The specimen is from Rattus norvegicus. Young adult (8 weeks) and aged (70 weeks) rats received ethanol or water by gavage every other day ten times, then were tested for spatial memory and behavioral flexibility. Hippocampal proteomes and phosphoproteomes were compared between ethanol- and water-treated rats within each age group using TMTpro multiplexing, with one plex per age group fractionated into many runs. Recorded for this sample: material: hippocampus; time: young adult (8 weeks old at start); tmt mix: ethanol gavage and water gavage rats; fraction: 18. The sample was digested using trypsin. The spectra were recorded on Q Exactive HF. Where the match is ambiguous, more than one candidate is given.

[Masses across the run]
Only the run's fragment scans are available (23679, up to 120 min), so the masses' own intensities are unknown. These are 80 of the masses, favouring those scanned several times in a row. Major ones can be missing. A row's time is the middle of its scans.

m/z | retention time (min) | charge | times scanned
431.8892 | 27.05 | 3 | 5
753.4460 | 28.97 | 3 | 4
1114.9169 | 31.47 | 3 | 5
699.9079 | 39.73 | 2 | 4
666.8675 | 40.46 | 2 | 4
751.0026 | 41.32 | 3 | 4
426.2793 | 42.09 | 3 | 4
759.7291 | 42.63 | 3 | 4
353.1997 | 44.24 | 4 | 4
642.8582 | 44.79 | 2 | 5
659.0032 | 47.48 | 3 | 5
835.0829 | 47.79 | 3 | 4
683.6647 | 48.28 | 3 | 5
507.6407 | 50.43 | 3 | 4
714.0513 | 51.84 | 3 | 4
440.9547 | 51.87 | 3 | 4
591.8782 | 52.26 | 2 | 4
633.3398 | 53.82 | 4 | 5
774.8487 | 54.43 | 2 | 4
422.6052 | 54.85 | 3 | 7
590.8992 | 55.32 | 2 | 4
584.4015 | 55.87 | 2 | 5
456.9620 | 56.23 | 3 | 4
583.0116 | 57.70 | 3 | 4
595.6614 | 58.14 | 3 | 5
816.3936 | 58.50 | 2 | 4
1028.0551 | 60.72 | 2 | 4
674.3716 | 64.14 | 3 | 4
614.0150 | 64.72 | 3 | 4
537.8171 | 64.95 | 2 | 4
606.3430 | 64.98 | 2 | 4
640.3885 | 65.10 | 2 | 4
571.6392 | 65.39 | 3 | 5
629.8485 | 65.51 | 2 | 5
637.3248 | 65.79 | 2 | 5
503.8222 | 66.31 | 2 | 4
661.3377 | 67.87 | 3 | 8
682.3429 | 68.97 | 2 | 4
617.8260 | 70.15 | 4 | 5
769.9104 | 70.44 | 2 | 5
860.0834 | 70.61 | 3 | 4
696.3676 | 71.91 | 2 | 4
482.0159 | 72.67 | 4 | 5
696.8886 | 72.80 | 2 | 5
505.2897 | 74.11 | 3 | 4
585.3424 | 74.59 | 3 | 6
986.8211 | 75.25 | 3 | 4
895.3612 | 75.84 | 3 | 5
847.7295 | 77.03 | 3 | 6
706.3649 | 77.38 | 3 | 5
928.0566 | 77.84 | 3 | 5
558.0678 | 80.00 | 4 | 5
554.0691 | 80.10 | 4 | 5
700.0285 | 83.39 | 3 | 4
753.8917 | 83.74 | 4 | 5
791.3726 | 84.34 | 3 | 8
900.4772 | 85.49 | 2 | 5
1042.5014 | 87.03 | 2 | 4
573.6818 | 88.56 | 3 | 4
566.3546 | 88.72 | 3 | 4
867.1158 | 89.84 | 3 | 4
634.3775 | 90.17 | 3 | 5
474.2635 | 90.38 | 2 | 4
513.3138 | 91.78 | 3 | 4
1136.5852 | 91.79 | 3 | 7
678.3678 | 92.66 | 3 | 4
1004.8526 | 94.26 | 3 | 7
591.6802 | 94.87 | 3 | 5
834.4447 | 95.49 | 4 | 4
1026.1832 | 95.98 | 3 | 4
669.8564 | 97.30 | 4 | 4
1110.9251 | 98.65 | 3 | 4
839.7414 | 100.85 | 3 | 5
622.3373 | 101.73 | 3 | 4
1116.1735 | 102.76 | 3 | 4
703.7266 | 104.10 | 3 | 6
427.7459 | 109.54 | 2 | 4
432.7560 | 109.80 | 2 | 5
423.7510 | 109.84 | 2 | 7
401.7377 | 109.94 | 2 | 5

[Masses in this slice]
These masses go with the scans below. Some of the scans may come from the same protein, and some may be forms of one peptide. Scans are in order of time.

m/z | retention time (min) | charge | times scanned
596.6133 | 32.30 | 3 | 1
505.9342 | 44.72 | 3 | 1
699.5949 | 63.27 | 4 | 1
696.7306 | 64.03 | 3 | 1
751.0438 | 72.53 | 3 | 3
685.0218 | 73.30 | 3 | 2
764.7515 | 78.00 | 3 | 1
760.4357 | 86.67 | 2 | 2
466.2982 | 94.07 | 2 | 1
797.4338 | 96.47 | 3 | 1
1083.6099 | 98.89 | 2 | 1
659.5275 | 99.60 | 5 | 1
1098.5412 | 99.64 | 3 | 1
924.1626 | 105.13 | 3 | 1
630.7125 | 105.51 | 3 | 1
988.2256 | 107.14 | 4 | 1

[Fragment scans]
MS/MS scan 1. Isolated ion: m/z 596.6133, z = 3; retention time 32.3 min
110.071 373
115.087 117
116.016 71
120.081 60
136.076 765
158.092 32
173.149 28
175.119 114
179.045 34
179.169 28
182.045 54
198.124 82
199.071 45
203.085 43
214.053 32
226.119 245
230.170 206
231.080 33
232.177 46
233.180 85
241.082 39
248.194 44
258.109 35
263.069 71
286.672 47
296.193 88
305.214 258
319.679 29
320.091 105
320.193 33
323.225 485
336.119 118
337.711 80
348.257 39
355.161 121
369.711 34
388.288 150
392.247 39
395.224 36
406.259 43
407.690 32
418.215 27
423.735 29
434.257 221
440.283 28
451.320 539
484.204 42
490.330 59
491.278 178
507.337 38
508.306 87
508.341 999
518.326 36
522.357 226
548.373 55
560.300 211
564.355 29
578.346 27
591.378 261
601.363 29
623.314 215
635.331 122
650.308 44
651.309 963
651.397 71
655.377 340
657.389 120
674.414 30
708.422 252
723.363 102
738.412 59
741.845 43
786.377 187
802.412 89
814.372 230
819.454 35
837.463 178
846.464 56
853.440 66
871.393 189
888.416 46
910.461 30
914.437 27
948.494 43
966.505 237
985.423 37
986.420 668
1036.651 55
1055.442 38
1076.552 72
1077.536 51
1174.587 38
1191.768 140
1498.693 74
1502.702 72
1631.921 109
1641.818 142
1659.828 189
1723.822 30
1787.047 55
Annotation:
* 451.320 = y1
* 508.341 = y2
* 655.377 = y3
* 802.412 = y4
* 434.257 = b1
* 491.278 = b2
* 651.309 = b3
* 814.372 = b4
* 871.393 = b5
* 986.420 = b6
* 490.330 = y2-18
* 591.378 = y3-64
* 319.679 = y3-17^2+
* 738.412 = y4-64
* 853.440 = y5-64
* 910.461 = y6-64
* 406.259 = a1
* 623.314 = a3
* 786.377 = a4
* 263.069 = internal-DM[Oxidation]
* 320.091 = internal-GDM[Oxidation]
* 336.119 = internal-YGD
* 136.076 = imm(Y)
* 305.214 = intact tag
Best candidate: [TMTpro]-EGC[Carbamidomethyl]YGDM[Oxidation]M[Oxidation]GK[TMTpro] 99%
Protein: Versican core protein (Vcan, D4A8Y6)

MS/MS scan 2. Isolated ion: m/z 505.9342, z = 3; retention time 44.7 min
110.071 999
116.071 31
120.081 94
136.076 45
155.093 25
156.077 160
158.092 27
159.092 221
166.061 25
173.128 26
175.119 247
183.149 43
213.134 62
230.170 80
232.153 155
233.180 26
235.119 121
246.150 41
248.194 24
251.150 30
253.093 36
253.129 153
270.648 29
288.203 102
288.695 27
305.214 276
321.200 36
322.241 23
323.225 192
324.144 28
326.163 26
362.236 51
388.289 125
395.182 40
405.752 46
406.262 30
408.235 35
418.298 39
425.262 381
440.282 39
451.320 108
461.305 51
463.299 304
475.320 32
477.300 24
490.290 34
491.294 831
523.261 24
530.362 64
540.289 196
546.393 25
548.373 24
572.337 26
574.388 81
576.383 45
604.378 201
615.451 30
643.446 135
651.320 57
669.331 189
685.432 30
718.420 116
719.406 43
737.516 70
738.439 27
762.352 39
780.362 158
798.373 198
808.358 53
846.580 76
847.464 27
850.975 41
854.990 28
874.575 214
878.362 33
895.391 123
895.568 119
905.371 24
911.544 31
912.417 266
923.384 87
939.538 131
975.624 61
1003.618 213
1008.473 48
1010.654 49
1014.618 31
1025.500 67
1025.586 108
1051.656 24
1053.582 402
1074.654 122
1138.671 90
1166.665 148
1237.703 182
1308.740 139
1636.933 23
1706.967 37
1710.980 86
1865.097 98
Annotation:
* 175.119 = y1
* 288.203 = y2
* 425.262 = y3
* 213.134 = y3^2+
* 540.289 = y4
* 270.648 = y4^2+
* 669.331 = y5
* 798.373 = y6
* 912.417 = y7
* 1025.500 = y8
* 491.294 = b1
* 604.378 = b2
* 718.420 = b3
* 847.464 = b4
* 158.092 = y1-17
* 408.235 = y3-17
* 523.261 = y4-17
* 651.320 = y5-18
* 326.163 = y5-18^2+
* 780.362 = y6-18
* 895.391 = y7-17
* 1008.473 = y8-17
* 463.299 = a1
* 576.383 = a2
* 251.150 = internal-HL
* 253.093 = internal-DH
* 110.071 = imm(H)
* 159.092 = imm(W)
* 305.214 = intact tag
Best candidate: [TMTpro]-WINEEDHLR 99%
Protein: Creatine kinase B-type (Ckb, P07335)

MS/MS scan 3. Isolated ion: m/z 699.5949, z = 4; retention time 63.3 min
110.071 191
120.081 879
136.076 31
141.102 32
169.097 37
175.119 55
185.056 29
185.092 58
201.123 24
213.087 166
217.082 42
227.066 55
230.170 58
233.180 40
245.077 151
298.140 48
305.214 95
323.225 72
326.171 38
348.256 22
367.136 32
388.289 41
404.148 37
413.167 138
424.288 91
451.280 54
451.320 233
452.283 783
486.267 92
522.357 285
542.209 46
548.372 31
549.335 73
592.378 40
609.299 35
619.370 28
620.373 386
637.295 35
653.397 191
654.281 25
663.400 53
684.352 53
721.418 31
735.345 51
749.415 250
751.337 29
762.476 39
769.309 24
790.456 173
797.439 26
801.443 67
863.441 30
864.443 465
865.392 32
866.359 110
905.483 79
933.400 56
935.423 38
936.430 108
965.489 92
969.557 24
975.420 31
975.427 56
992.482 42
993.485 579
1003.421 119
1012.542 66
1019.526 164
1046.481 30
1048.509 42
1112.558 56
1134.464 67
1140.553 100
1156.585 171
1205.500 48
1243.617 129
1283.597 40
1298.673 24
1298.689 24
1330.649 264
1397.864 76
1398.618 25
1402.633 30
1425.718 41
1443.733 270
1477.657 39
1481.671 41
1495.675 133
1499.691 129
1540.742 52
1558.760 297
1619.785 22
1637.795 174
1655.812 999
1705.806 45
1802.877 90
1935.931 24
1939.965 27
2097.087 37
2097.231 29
Annotation:
* 451.320 = y1
* 522.357 = y2
* 653.397 = y3
* 790.456 = y4
* 905.483 = y5
* 1019.526 = y6
* 1156.585 = y7
* 1243.617 = y8
* 1330.649 = y9
* 1443.733 = y10
* 1558.760 = y11
* 1655.812 = y12
* 1802.877 = y13
* 452.283 = b1
* 549.335 = b2
* 620.373 = b3
* 749.415 = b4
* 864.443 = b5
* 993.485 = b6
* 1140.553 = b7
* 1425.718 = y10-18
* 1540.742 = y11-18
* 1637.795 = y12-18
* 424.288 = a1
* 592.378 = a3
* 721.418 = a4
* 965.489 = a6
* 1112.558 = a7
* 141.102 = internal-PA-28
* 169.097 = internal-PA
* 185.092 = internal-PD-28
* 201.123 = internal-LS
* 213.087 = internal-PD
* 217.082 = internal-ED-28
* 227.066 = internal-ED-18
* 245.077 = internal-ED
* 298.140 = internal-PAE
* 326.171 = internal-PDL
* 367.136 = internal-HNN[Deamidated]
* 413.167 = internal-PAED
* 542.209 = internal-PAEDE
* 637.295 = internal-PDLSSH
* 110.071 = imm(H)
* 120.081 = imm(F)
* 305.214 = intact tag
Best candidate: [TMTpro]-FPAEDEFPDLSSHNN[Deamidated]HMAK[TMTpro] 95%
Protein: Creatine kinase B-type (Ckb, P07335)

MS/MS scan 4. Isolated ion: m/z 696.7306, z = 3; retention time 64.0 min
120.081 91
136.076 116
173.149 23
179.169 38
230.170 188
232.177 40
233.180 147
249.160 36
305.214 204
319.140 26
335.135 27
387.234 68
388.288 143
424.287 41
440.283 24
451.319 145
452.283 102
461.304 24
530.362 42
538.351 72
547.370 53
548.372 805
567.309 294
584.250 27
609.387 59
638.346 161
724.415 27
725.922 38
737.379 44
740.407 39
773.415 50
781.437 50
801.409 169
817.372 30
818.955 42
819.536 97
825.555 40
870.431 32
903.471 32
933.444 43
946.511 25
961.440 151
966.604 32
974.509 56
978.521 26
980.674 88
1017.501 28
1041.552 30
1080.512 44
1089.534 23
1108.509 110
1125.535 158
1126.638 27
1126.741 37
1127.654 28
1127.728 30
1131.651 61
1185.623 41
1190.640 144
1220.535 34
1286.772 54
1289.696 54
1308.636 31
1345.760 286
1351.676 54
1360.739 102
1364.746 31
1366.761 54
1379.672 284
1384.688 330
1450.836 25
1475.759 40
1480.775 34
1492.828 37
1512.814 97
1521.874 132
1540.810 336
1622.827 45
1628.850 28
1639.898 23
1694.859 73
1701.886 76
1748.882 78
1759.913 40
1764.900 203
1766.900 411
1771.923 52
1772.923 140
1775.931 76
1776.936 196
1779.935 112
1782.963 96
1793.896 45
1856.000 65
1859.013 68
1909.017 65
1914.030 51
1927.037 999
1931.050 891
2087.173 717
Annotation:
* 451.319 = y1
* 548.372 = y2
* 980.674 = y3
* 1450.836 = y6
* 725.922 = y6^2+
* 1521.874 = y7
* 818.955 = y8^2+
* 452.283 = b1
* 567.309 = b2
* 638.346 = b3
* 801.409 = b4
* 961.440 = b5
* 1108.509 = b6
* 1540.810 = b7
* 530.362 = y2-18
* 424.287 = a1
* 773.415 = a4
* 933.444 = a5
* 1080.512 = a6
* 1512.814 = a7
* 740.407 = internal-C[Carbamidomethyl]FK[TMTpro]
* 903.471 = internal-YC[Carbamidomethyl]FK[TMTpro]
* 120.081 = imm(F)
* 136.076 = imm(Y)
* 305.214 = intact tag
Best candidate: [TMTpro]-FDAYC[Carbamidomethyl]FK[TMTpro]PK[TMTpro] 99%
Protein: Versican core protein (Vcan, D4A8Y6)

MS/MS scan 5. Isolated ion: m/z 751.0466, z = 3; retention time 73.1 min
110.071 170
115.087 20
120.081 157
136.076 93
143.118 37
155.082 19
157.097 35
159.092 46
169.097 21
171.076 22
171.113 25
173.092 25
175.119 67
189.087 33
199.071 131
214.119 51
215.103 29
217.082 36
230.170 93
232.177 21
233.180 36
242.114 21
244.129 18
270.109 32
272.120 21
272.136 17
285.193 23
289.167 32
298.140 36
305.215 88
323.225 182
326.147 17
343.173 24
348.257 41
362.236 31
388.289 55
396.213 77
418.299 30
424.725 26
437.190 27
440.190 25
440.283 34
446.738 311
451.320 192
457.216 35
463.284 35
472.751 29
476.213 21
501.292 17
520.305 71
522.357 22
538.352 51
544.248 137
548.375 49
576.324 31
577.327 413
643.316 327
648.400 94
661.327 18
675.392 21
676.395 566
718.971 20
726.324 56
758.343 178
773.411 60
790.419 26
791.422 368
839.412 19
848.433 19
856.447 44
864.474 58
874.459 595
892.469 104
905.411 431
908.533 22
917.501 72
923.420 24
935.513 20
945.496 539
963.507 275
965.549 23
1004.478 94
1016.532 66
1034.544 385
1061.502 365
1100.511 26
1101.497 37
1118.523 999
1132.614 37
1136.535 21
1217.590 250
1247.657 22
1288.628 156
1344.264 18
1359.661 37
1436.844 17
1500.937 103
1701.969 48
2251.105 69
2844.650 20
Annotation: no assignments
Best candidate: unassigned

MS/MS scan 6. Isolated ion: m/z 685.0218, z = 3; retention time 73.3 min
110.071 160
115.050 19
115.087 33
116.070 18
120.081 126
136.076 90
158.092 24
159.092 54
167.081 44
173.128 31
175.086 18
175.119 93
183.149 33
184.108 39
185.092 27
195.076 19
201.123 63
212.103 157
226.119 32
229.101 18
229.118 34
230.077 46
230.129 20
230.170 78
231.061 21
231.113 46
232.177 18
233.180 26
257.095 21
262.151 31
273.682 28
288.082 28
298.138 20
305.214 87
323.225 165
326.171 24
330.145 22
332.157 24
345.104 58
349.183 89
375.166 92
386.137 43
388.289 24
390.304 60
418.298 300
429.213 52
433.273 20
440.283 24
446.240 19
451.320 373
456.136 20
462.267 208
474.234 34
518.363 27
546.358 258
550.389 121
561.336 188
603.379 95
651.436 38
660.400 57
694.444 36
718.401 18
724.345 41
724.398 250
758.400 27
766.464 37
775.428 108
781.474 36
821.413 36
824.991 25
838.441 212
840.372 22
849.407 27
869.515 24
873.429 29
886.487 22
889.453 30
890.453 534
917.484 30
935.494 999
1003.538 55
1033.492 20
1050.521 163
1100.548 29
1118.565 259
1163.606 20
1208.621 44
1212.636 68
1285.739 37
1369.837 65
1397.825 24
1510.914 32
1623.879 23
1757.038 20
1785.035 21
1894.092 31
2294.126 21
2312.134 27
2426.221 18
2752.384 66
Annotation:
* 175.119 = y1
* 262.151 = y2
* 349.183 = y3
* 462.267 = y4
* 561.336 = y5
* 724.398 = y6
* 838.441 = y7
* 935.494 = y8
* 1050.521 = y9
* 1163.606 = y10
* 418.298 = b1
* 546.358 = b2
* 603.379 = b3
* 660.400 = b4
* 775.428 = b5
* 890.453 = b6
* 1003.538 = b7
* 1118.565 = b8
* 158.092 = y1-17
* 332.157 = y3-17
* 821.413 = y7-17
* 917.484 = y8-18
* 1033.492 = y9-17
* 758.400 = b5-17
* 873.429 = b6-17
* 1100.548 = b8-18
* 390.304 = a1
* 518.363 = a2
* 115.050 = internal-GG
* 173.128 = internal-LS-28
* 184.108 = internal-PN-28
* 201.123 = internal-LS
* 212.103 = internal-PN
* 229.118 = internal-DL
* 230.077 = internal-GGD
* 231.061 = internal-DD
* 288.082 = internal-GDD
* 326.171 = internal-LDP
* 345.104 = internal-GGDD
* 375.166 = internal-PNY
* 474.234 = internal-PNYV
* 136.076 = imm(Y)
* 305.214 = intact tag
Best candidate: [TMTpro]-LQGGDDLDPNYVLSSR 99%
Protein: Creatine kinase B-type (Ckb, P07335)

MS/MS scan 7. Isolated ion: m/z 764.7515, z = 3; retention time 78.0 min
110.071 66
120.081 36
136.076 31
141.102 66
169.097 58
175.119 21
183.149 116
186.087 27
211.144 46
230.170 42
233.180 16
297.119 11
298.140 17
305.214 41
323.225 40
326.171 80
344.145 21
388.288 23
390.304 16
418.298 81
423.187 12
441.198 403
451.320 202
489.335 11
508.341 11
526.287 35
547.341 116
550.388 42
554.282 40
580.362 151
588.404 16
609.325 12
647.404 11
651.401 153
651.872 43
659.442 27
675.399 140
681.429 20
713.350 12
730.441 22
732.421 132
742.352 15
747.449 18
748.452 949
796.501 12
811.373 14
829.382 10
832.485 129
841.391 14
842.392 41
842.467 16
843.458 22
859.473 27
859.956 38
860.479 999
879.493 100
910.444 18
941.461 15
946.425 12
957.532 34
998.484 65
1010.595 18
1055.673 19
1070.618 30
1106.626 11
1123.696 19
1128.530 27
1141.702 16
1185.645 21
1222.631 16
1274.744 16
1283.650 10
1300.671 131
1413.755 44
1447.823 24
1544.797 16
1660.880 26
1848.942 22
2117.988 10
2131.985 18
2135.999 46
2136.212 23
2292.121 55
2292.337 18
Annotation:
* 451.320 = y1
* 580.362 = y2
* 651.401 = y3
* 748.452 = y4
* 879.493 = y5
* 1222.631 = y8
* 418.298 = b1
* 547.341 = b2
* 675.399 = b3
* 732.421 = b4
* 860.479 = b5
* 957.532 = b6
* 1070.618 = b7
* 1185.645 = b8
* 1300.671 = b9
* 1413.755 = b10
* 1544.797 = b11
* 730.441 = y4-18
* 842.467 = b5-18
* 843.458 = b5-17
* 1283.650 = b9-17
* 390.304 = a1
* 647.404 = a3
* 832.485 = a5
* 141.102 = internal-PA-28
* 169.097 = internal-PA
* 183.149 = internal-PI-28
* 186.087 = internal-QG
* 211.144 = internal-PI
* 298.140 = internal-PAQ[Deamidated]
* 326.171 = internal-PID
* 344.145 = internal-IDD
* 441.198 = internal-PIDD
* 554.282 = internal-PIDDL
* 305.214 = intact tag
Best candidate: [TMTpro]-LEQGQPIDDLMPAQ[Deamidated]K[TMTpro] 99%
Protein: Creatine kinase B-type (Ckb, P07335)

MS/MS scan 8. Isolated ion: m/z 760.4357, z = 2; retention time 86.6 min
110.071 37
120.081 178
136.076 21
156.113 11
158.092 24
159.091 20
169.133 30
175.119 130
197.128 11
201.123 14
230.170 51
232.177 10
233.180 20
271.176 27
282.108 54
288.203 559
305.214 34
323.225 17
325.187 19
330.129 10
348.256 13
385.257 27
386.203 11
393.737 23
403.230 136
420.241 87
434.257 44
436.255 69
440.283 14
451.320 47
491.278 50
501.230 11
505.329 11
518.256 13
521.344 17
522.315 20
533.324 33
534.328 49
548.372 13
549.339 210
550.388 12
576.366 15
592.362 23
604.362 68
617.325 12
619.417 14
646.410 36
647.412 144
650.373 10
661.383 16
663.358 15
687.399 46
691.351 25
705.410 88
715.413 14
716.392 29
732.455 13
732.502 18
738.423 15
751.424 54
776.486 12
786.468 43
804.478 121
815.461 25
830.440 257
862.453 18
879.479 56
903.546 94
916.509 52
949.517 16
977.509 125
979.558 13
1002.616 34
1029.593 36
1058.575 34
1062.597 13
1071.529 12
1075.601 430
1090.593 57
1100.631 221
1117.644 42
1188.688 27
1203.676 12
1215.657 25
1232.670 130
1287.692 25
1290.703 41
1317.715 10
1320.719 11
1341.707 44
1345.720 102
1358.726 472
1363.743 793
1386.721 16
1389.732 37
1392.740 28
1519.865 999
Annotation:
* 175.119 = y1
* 288.203 = y2
* 403.230 = y3
* 518.256 = y4
* 617.325 = y5
* 716.392 = y6
* 815.461 = y7
* 916.509 = y8
* 1029.593 = y9
* 1100.631 = y10
* 420.241 = b1
* 491.278 = b2
* 604.362 = b3
* 705.410 = b4
* 804.478 = b5
* 903.546 = b6
* 1002.616 = b7
* 1117.644 = b8
* 1232.670 = b9
* 158.092 = y1-17
* 271.176 = y2-17
* 386.203 = y3-17
* 501.230 = y4-17
* 687.399 = b4-18
* 786.468 = b5-18
* 576.366 = a3
* 776.486 = a5
* 751.424 = prec-18^2+
* 1519.865 = prec
* 330.129 = internal-VDD
* 305.214 = intact tag
Best candidate: [TMTpro]-DALTVVVDDLR 99%
Protein: Arf-GAP with coiled-coil, ANK repeat and PH domain-containing protein (Acap3, A0A8I6A5L6)

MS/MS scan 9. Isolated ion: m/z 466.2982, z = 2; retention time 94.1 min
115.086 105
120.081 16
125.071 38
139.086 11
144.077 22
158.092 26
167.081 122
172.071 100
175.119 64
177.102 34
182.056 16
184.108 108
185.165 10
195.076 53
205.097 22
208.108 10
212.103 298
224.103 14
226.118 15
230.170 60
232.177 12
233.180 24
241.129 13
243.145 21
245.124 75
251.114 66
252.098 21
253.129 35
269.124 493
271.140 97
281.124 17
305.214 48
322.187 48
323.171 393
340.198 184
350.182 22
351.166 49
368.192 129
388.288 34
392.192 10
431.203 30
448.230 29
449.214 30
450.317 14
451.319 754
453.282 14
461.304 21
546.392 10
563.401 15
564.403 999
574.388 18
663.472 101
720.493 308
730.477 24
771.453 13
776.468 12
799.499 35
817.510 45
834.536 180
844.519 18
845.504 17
Annotation: no assignments
Best candidate: unidentified

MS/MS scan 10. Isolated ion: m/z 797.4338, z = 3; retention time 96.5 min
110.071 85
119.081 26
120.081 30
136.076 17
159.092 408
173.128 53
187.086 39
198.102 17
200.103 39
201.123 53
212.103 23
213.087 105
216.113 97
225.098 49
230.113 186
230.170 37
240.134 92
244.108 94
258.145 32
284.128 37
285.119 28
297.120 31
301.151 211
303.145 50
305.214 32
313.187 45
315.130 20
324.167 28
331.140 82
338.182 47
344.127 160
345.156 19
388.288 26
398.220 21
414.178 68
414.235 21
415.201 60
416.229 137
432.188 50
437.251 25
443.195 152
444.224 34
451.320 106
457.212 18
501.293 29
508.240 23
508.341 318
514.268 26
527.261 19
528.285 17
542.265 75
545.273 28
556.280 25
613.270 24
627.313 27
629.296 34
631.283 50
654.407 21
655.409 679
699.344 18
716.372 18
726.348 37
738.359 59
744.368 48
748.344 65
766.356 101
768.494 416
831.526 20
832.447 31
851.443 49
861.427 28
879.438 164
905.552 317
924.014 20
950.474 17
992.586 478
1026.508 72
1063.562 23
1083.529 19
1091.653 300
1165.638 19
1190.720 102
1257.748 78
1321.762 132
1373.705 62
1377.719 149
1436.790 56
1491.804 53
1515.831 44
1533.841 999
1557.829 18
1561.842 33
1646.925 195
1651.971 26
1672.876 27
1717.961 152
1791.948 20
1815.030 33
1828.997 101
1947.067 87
Annotation:
* 451.320 = y1
* 508.341 = y2
* 655.409 = y3
* 768.494 = y4
* 905.552 = y5
* 992.586 = y6
* 1091.653 = y7
* 1190.720 = y8
* 1321.762 = y9
* 1436.790 = y10
* 1533.841 = y11
* 1646.925 = y12
* 1717.961 = y13
* 1947.067 = y15
* 201.123 = b2
* 258.145 = b3
* 444.224 = b4
* 545.273 = b5
* 744.368 = b7
* 1515.831 = y11-18
* 1828.997 = y14-17
* 240.134 = b3-18
* 527.261 = b5-18
* 173.128 = a2
* 416.229 = a4
* 716.372 = a7
* 200.103 = internal-QA
* 212.103 = internal-TQ-18
* 213.087 = internal-PD
* 216.113 = internal-GW-28
* 225.098 = internal-SH
* 230.113 = internal-TQ
* 244.108 = internal-GW
* 301.151 = internal-TQA
* 313.187 = internal-QAL
* 324.167 = internal-VSH
* 331.140 = internal-SGW
* 338.182 = internal-SHL
* 344.127 = internal-PDM
* 345.156 = internal-GWT
* 398.220 = internal-HLF
* 414.235 = internal-TQAL
* 432.188 = internal-SGWT
* 437.251 = internal-VSHL
* 443.195 = internal-PDMV
* 457.212 = internal-LPDM
* 542.265 = internal-PDMVV
* 629.296 = internal-PDMVVS
* 110.071 = imm(H)
* 120.081 = imm(F)
* 159.092 = imm(W)
* 305.214 = intact tag
Best candidate: ISGWTQALPDMVVSHLFGK[TMTpro] 99%
Protein: Protein NDRG1 (Ndrg1, Q6JE36)

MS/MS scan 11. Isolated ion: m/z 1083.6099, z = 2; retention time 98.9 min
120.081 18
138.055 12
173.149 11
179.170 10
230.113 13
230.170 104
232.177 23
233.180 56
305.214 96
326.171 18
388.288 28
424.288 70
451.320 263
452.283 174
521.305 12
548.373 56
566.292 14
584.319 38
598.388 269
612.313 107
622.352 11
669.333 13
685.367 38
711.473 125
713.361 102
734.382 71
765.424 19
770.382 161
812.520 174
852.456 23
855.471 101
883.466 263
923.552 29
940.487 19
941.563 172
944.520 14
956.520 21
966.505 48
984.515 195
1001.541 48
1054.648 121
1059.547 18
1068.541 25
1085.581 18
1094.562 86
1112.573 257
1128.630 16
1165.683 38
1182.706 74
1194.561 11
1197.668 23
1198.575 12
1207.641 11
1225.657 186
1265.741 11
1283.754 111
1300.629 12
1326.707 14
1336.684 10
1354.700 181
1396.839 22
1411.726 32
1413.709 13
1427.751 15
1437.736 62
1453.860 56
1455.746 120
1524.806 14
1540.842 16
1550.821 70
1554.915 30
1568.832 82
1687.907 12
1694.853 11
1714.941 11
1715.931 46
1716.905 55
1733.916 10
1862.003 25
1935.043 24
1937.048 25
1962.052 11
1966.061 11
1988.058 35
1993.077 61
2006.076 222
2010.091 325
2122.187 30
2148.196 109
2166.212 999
Annotation:
* 451.320 = y1
* 598.388 = y2
* 711.473 = y3
* 812.520 = y4
* 941.563 = y5
* 1054.648 = y6
* 1182.706 = y7
* 1283.754 = y8
* 1396.839 = y9
* 1453.860 = y10
* 1554.915 = y11
* 1714.941 = y12
* 452.283 = b1
* 612.313 = b2
* 713.361 = b3
* 770.382 = b4
* 883.466 = b5
* 984.515 = b6
* 1112.573 = b7
* 1225.657 = b8
* 1354.700 = b9
* 1455.746 = b10
* 1568.832 = b11
* 923.552 = y5-18
* 1165.683 = y7-17
* 1265.741 = y8-18
* 966.505 = b6-18
* 1094.562 = b7-18
* 1207.641 = b8-18
* 1336.684 = b9-18
* 1437.736 = b10-18
* 1550.821 = b11-18
* 424.288 = a1
* 584.319 = a2
* 685.367 = a3
* 855.471 = a5
* 956.520 = a6
* 1197.668 = a8
* 1326.707 = a9
* 1427.751 = a10
* 1540.842 = a11
* 2166.212 = prec
* 230.113 = internal-TQ
* 120.081 = imm(F)
* 305.214 = intact tag
Best candidate: [TMTpro]-FC[Carbamidomethyl]TGLTQIETLFK[TMTpro] 99%
Protein: Creatine kinase B-type (Ckb, P07335)

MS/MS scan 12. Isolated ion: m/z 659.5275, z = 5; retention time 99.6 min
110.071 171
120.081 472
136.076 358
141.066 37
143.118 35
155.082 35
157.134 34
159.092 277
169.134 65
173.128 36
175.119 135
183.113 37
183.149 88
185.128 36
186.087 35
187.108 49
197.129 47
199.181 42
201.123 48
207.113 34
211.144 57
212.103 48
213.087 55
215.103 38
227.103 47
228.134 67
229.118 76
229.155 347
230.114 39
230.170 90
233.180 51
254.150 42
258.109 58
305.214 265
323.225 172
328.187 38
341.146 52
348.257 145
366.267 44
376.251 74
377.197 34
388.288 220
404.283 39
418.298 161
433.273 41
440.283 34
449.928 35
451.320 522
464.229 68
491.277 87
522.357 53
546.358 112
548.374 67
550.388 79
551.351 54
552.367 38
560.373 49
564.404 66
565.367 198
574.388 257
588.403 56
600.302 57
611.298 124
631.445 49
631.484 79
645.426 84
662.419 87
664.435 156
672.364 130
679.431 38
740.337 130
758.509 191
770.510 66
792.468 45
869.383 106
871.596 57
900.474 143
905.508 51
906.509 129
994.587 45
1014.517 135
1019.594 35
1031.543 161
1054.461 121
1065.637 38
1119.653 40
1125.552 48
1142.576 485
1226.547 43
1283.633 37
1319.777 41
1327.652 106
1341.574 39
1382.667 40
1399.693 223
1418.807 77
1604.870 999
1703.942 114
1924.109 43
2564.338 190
Annotation:
* 175.119 = y1
* 377.197 = y3
* 464.229 = y4
* 611.298 = y5
* 740.337 = y6
* 869.383 = y7
* 1054.461 = y9
* 1226.547 = y11
* 1341.574 = y12
* 672.364 = b3
* 900.474 = b5
* 1014.517 = b6
* 1142.576 = b7
* 1399.693 = b9
* 1125.552 = b7-17
* 1382.667 = b9-17
* 212.103 = internal-TAG-18
* 230.114 = internal-TAG
* 328.187 = internal-LDV
* 110.071 = imm(H)
* 120.081 = imm(F)
* 159.092 = imm(W)
* 305.214 = intact tag
Best candidate: [TMTpro]-HTEIDNQWAILDVLDTAGQEEFSAMR 99%
Protein: Ras-related protein M-Ras (Mras, P97538)

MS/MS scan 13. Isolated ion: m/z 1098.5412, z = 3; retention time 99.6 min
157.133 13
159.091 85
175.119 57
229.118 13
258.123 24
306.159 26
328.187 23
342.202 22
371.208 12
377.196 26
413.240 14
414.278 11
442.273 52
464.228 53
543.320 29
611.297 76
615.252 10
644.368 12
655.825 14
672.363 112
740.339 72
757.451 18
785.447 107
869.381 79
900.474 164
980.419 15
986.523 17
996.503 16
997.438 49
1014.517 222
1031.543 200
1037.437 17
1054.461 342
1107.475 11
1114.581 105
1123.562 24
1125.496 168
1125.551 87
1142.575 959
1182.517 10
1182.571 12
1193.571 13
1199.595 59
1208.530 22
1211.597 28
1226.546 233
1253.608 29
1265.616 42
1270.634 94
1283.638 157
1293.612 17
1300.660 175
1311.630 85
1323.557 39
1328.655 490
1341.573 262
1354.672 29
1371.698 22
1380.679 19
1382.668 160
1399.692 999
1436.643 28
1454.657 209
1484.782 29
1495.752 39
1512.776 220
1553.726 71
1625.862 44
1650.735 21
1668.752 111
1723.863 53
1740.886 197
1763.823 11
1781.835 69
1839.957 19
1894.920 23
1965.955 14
The same neutral mass as scan 12, at another charge and at about the same time. The peaks in common include that scan's y3, y4, y5, y6, y7, y9, y11 and y12.
Annotation:
* 175.119 = y1
* 306.159 = y2
* 377.196 = y3
* 464.228 = y4
* 611.297 = y5
* 740.339 = y6
* 869.381 = y7
* 997.438 = y8
* 1054.461 = y9
* 1125.496 = y10
* 1226.546 = y11
* 1341.573 = y12
* 1454.657 = y13
* 1553.726 = y14
* 1668.752 = y15
* 1781.835 = y16
* 1894.920 = y17
* 1965.955 = y18
* 1311.630 = y23^2+
* 442.273 = b1
* 543.320 = b2
* 672.363 = b3
* 785.447 = b4
* 900.474 = b5
* 1014.517 = b6
* 1142.575 = b7
* 1328.655 = b8
* 1399.692 = b9
* 1512.776 = b10
* 1625.862 = b11
* 1740.886 = b12
* 1839.957 = b13
* 980.419 = y8-17
* 1037.437 = y9-17
* 1208.530 = y11-18
* 1323.557 = y12-18
* 1436.643 = y13-18
* 1650.735 = y15-18
* 1763.823 = y16-18
* 996.503 = b6-18
* 1125.551 = b7-17
* 655.825 = b8-18^2+
* 1382.668 = b9-17
* 1495.752 = b10-17
* 1723.863 = b12-17
* 414.278 = a1
* 644.368 = a3
* 757.451 = a4
* 986.523 = a6
* 1114.581 = a7
* 1300.660 = a8
* 1371.698 = a9
* 1484.782 = a10
* 229.118 = internal-ID
* 258.123 = internal-WA
* 328.187 = internal-LDV
* 342.202 = internal-ILD
* 371.208 = internal-WAI
* 413.240 = internal-AILD
* 159.091 = imm(W)
Best candidate: [TMTpro]-HTEIDNQWAILDVLDTAGQEEFSAMR 99%
Protein: Ras-related protein M-Ras (Mras, P97538)

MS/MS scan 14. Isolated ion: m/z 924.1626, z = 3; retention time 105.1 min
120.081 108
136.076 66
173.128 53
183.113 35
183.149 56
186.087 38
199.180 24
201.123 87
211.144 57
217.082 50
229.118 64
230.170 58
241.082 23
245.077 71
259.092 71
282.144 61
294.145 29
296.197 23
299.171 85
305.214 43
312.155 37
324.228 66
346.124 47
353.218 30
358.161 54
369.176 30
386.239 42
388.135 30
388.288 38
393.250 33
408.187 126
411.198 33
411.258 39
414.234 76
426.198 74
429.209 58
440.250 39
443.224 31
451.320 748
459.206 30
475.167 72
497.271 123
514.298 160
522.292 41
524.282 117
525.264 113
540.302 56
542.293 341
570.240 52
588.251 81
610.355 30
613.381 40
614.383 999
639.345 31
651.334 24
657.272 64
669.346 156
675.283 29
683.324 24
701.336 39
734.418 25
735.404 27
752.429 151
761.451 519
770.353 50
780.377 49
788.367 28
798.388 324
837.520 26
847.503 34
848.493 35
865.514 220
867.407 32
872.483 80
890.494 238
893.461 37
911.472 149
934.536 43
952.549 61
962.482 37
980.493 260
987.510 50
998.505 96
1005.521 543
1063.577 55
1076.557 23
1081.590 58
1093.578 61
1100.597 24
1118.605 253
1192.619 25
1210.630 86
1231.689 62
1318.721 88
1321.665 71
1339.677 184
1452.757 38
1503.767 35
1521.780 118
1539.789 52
Annotation:
* 451.320 = y1
* 614.383 = y2
* 761.451 = y3
* 890.494 = y4
* 1005.521 = y5
* 1118.605 = y6
* 1231.689 = y7
* 1318.721 = y8
* 186.087 = b2
* 299.171 = b3
* 443.224 = b5
* 542.293 = b6
* 639.345 = b7
* 752.429 = b8
* 865.514 = b9
* 952.549 = b10
* 1081.590 = b11
* 1210.630 = b12
* 1339.677 = b13
* 1452.757 = b14
* 1539.789 = b15
* 872.483 = y4-18
* 987.510 = y5-18
* 1100.597 = y6-18
* 282.144 = b3-17
* 369.176 = b4-17
* 426.198 = b5-17
* 524.282 = b6-18
* 525.264 = b6-17
* 734.418 = b8-18
* 735.404 = b8-17
* 847.503 = b9-18
* 848.493 = b9-17
* 934.536 = b10-18
* 1063.577 = b11-18
* 1192.619 = b12-18
* 1321.665 = b13-18
* 1521.780 = b15-18
* 514.298 = a6
* 837.520 = a9
* 173.128 = internal-LS-28
* 183.113 = internal-LS-18
* 183.149 = internal-PI-28
* 201.123 = internal-LS
* 211.144 = internal-PI
* 217.082 = internal-SE
* 229.118 = internal-LD
* 241.082 = internal-EE-18
* 245.077 = internal-DE
* 259.092 = internal-EE
* 324.228 = internal-PIL
* 346.124 = internal-SEE
* 358.161 = internal-LDE
* 388.135 = internal-EEE
* 411.258 = internal-PILS
* 459.206 = internal-LSEE
* 475.167 = internal-SEEE
* 540.302 = internal-PILSE
* 669.346 = internal-PILSEE
* 120.081 = imm(F)
* 136.076 = imm(Y)
* 305.214 = intact tag
Best candidate: QGLSGVPILSEEELSLLDEFYK[TMTpro] 99%
Protein: Caprin-1 (Caprin1, Q5M9G3)

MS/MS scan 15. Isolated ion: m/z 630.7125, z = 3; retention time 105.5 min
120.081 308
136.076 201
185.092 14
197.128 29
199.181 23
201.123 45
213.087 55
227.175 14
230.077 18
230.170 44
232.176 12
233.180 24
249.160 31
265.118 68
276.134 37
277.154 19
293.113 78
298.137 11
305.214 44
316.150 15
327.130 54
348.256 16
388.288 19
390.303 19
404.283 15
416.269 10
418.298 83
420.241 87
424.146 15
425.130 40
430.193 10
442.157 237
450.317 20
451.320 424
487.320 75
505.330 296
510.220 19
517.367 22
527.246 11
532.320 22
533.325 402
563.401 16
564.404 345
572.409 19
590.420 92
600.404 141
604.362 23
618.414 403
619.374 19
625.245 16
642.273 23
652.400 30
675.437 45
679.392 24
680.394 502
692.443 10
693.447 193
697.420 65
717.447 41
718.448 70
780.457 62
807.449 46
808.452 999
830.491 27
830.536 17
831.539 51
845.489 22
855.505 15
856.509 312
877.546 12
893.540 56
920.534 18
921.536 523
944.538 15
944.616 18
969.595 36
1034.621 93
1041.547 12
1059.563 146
Annotation:
* 451.320 = y1
* 564.404 = y2
* 693.447 = y3
* 856.509 = y4
* 969.595 = y5
* 420.241 = b1
* 533.325 = b2
* 680.394 = b3
* 808.452 = b4
* 921.536 = b5
* 1034.621 = b6
* 675.437 = y3-18
* 505.330 = a2
* 652.400 = a3
* 780.457 = a4
* 893.540 = a5
* 199.181 = internal-LI-28
* 227.175 = internal-LI
* 249.160 = internal-IY-28
* 265.118 = internal-YE-28
* 276.134 = internal-FQ
* 277.154 = internal-IY
* 293.113 = internal-YE
* 120.081 = imm(F)
* 136.076 = imm(Y)
* 305.214 = intact tag
Best candidate: [TMTpro]-DLFQLIYELK[TMTpro] 99%
Protein: Disabled homolog 1 (Dab1, Q8CJH2)

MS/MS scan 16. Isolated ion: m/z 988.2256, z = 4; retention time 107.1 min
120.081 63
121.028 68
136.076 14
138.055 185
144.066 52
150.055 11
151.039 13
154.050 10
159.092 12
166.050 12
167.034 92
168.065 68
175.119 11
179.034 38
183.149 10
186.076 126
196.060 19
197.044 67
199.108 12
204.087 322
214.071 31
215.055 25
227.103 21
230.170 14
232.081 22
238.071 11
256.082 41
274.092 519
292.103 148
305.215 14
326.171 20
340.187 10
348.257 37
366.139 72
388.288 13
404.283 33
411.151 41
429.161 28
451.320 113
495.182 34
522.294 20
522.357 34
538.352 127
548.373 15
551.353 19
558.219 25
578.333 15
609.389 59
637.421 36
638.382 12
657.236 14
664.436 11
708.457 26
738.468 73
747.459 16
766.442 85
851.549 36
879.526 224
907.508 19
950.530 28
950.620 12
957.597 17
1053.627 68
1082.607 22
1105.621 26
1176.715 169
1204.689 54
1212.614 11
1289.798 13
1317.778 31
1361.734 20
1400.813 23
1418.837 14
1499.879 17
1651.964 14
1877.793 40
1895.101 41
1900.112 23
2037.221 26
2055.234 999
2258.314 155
Annotation:
* 451.320 = y1
* 538.352 = y2
* 637.421 = y3
* 738.468 = y4
* 851.549 = y5
* 950.620 = y6
* 1176.715 = y8
* 1289.798 = y9
* 1651.964 = y12
* 404.283 = b1
* 551.353 = b2
* 638.382 = b3
* 766.442 = b4
* 879.526 = b5
* 1105.621 = b7
* 1204.689 = b8
* 1317.778 = b9
* 1400.813 = b10-18
* 1499.879 = b11-18
* 138.055 = HexNAc fragment oxonium
* 144.066 = HexNAc fragment oxonium
* 168.065 = HexNAc-2H2O oxonium
* 186.076 = HexNAc-H2O oxonium
* 204.087 = HexNAc oxonium
* 274.092 = NeuAc-H2O oxonium
* 292.103 = NeuAc oxonium
* 366.139 = HexHexNAc oxonium
* 657.236 = HexHexNAcNeuAc oxonium
* 2055.234 = Y0
* 2258.314 = Y1
* 199.108 = internal-PE-28
* 227.103 = internal-PE
* 326.171 = internal-PEV
* 340.187 = internal-IPE
* 120.081 = imm(F)
* 305.215 = intact tag
Best candidate: [TMTpro]-VFSQIPEVITVSK[TMTpro] plus O-linked sugar of composition HexNAc2Hex2NeuAc4 (+1894.646 Da), site not determined 90%
Protein: Versican core protein (Vcan, D4A8Y6)

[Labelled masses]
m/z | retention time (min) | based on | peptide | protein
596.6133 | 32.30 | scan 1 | [TMTpro]-EGC[Carbamidomethyl]YGDM[Oxidation]M[Oxidation]GK[TMTpro] | Vcan
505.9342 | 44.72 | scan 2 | [TMTpro]-WINEEDHLR | Ckb
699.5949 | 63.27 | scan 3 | [TMTpro]-FPAEDEFPDLSSHNN[Deamidated]HMAK[TMTpro] | Ckb
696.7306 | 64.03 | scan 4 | [TMTpro]-FDAYC[Carbamidomethyl]FK[TMTpro]PK[TMTpro] | Vcan
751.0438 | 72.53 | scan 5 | unknown | -
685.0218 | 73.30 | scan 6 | [TMTpro]-LQGGDDLDPNYVLSSR | Ckb
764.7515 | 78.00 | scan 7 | [TMTpro]-LEQGQPIDDLMPAQ[Deamidated]K[TMTpro] | Ckb
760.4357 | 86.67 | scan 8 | [TMTpro]-DALTVVVDDLR | Acap3
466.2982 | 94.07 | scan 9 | unknown | -
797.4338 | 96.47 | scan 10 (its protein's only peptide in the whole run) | ISGWTQALPDMVVSHLFGK[TMTpro] | Ndrg1 (rests on one peptide)
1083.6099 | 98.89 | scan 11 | [TMTpro]-FC[Carbamidomethyl]TGLTQIETLFK[TMTpro] | Ckb
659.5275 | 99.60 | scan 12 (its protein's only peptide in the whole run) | [TMTpro]-HTEIDNQWAILDVLDTAGQEEFSAMR | Mras (rests on one peptide)
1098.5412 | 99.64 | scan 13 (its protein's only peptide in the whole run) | [TMTpro]-HTEIDNQWAILDVLDTAGQEEFSAMR | Mras (rests on one peptide)
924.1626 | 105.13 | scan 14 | QGLSGVPILSEEELSLLDEFYK[TMTpro] | Caprin1
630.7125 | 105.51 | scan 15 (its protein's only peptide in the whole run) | [TMTpro]-DLFQLIYELK[TMTpro] | Dab1 (rests on one peptide)
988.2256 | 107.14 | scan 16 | [TMTpro]-VFSQIPEVITVSK[TMTpro] + O-linked sugar of composition HexNAc2Hex2NeuAc4 (+1894.646 Da) (site open) | Vcan

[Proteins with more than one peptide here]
- Scans 1, 4 and 16: 3 peptides of Versican core protein (Vcan, D4A8Y6). These scans cover residues 215-224, 341-349 and 577-589 of its 3357 residues.
- Scans 2, 3, 6, 7 and 11: 5 peptides of Creatine kinase B-type (Ckb, P07335). These scans cover residues 14-32, 115-130, 228-236, 253-265 and 367-381 of its 381 residues.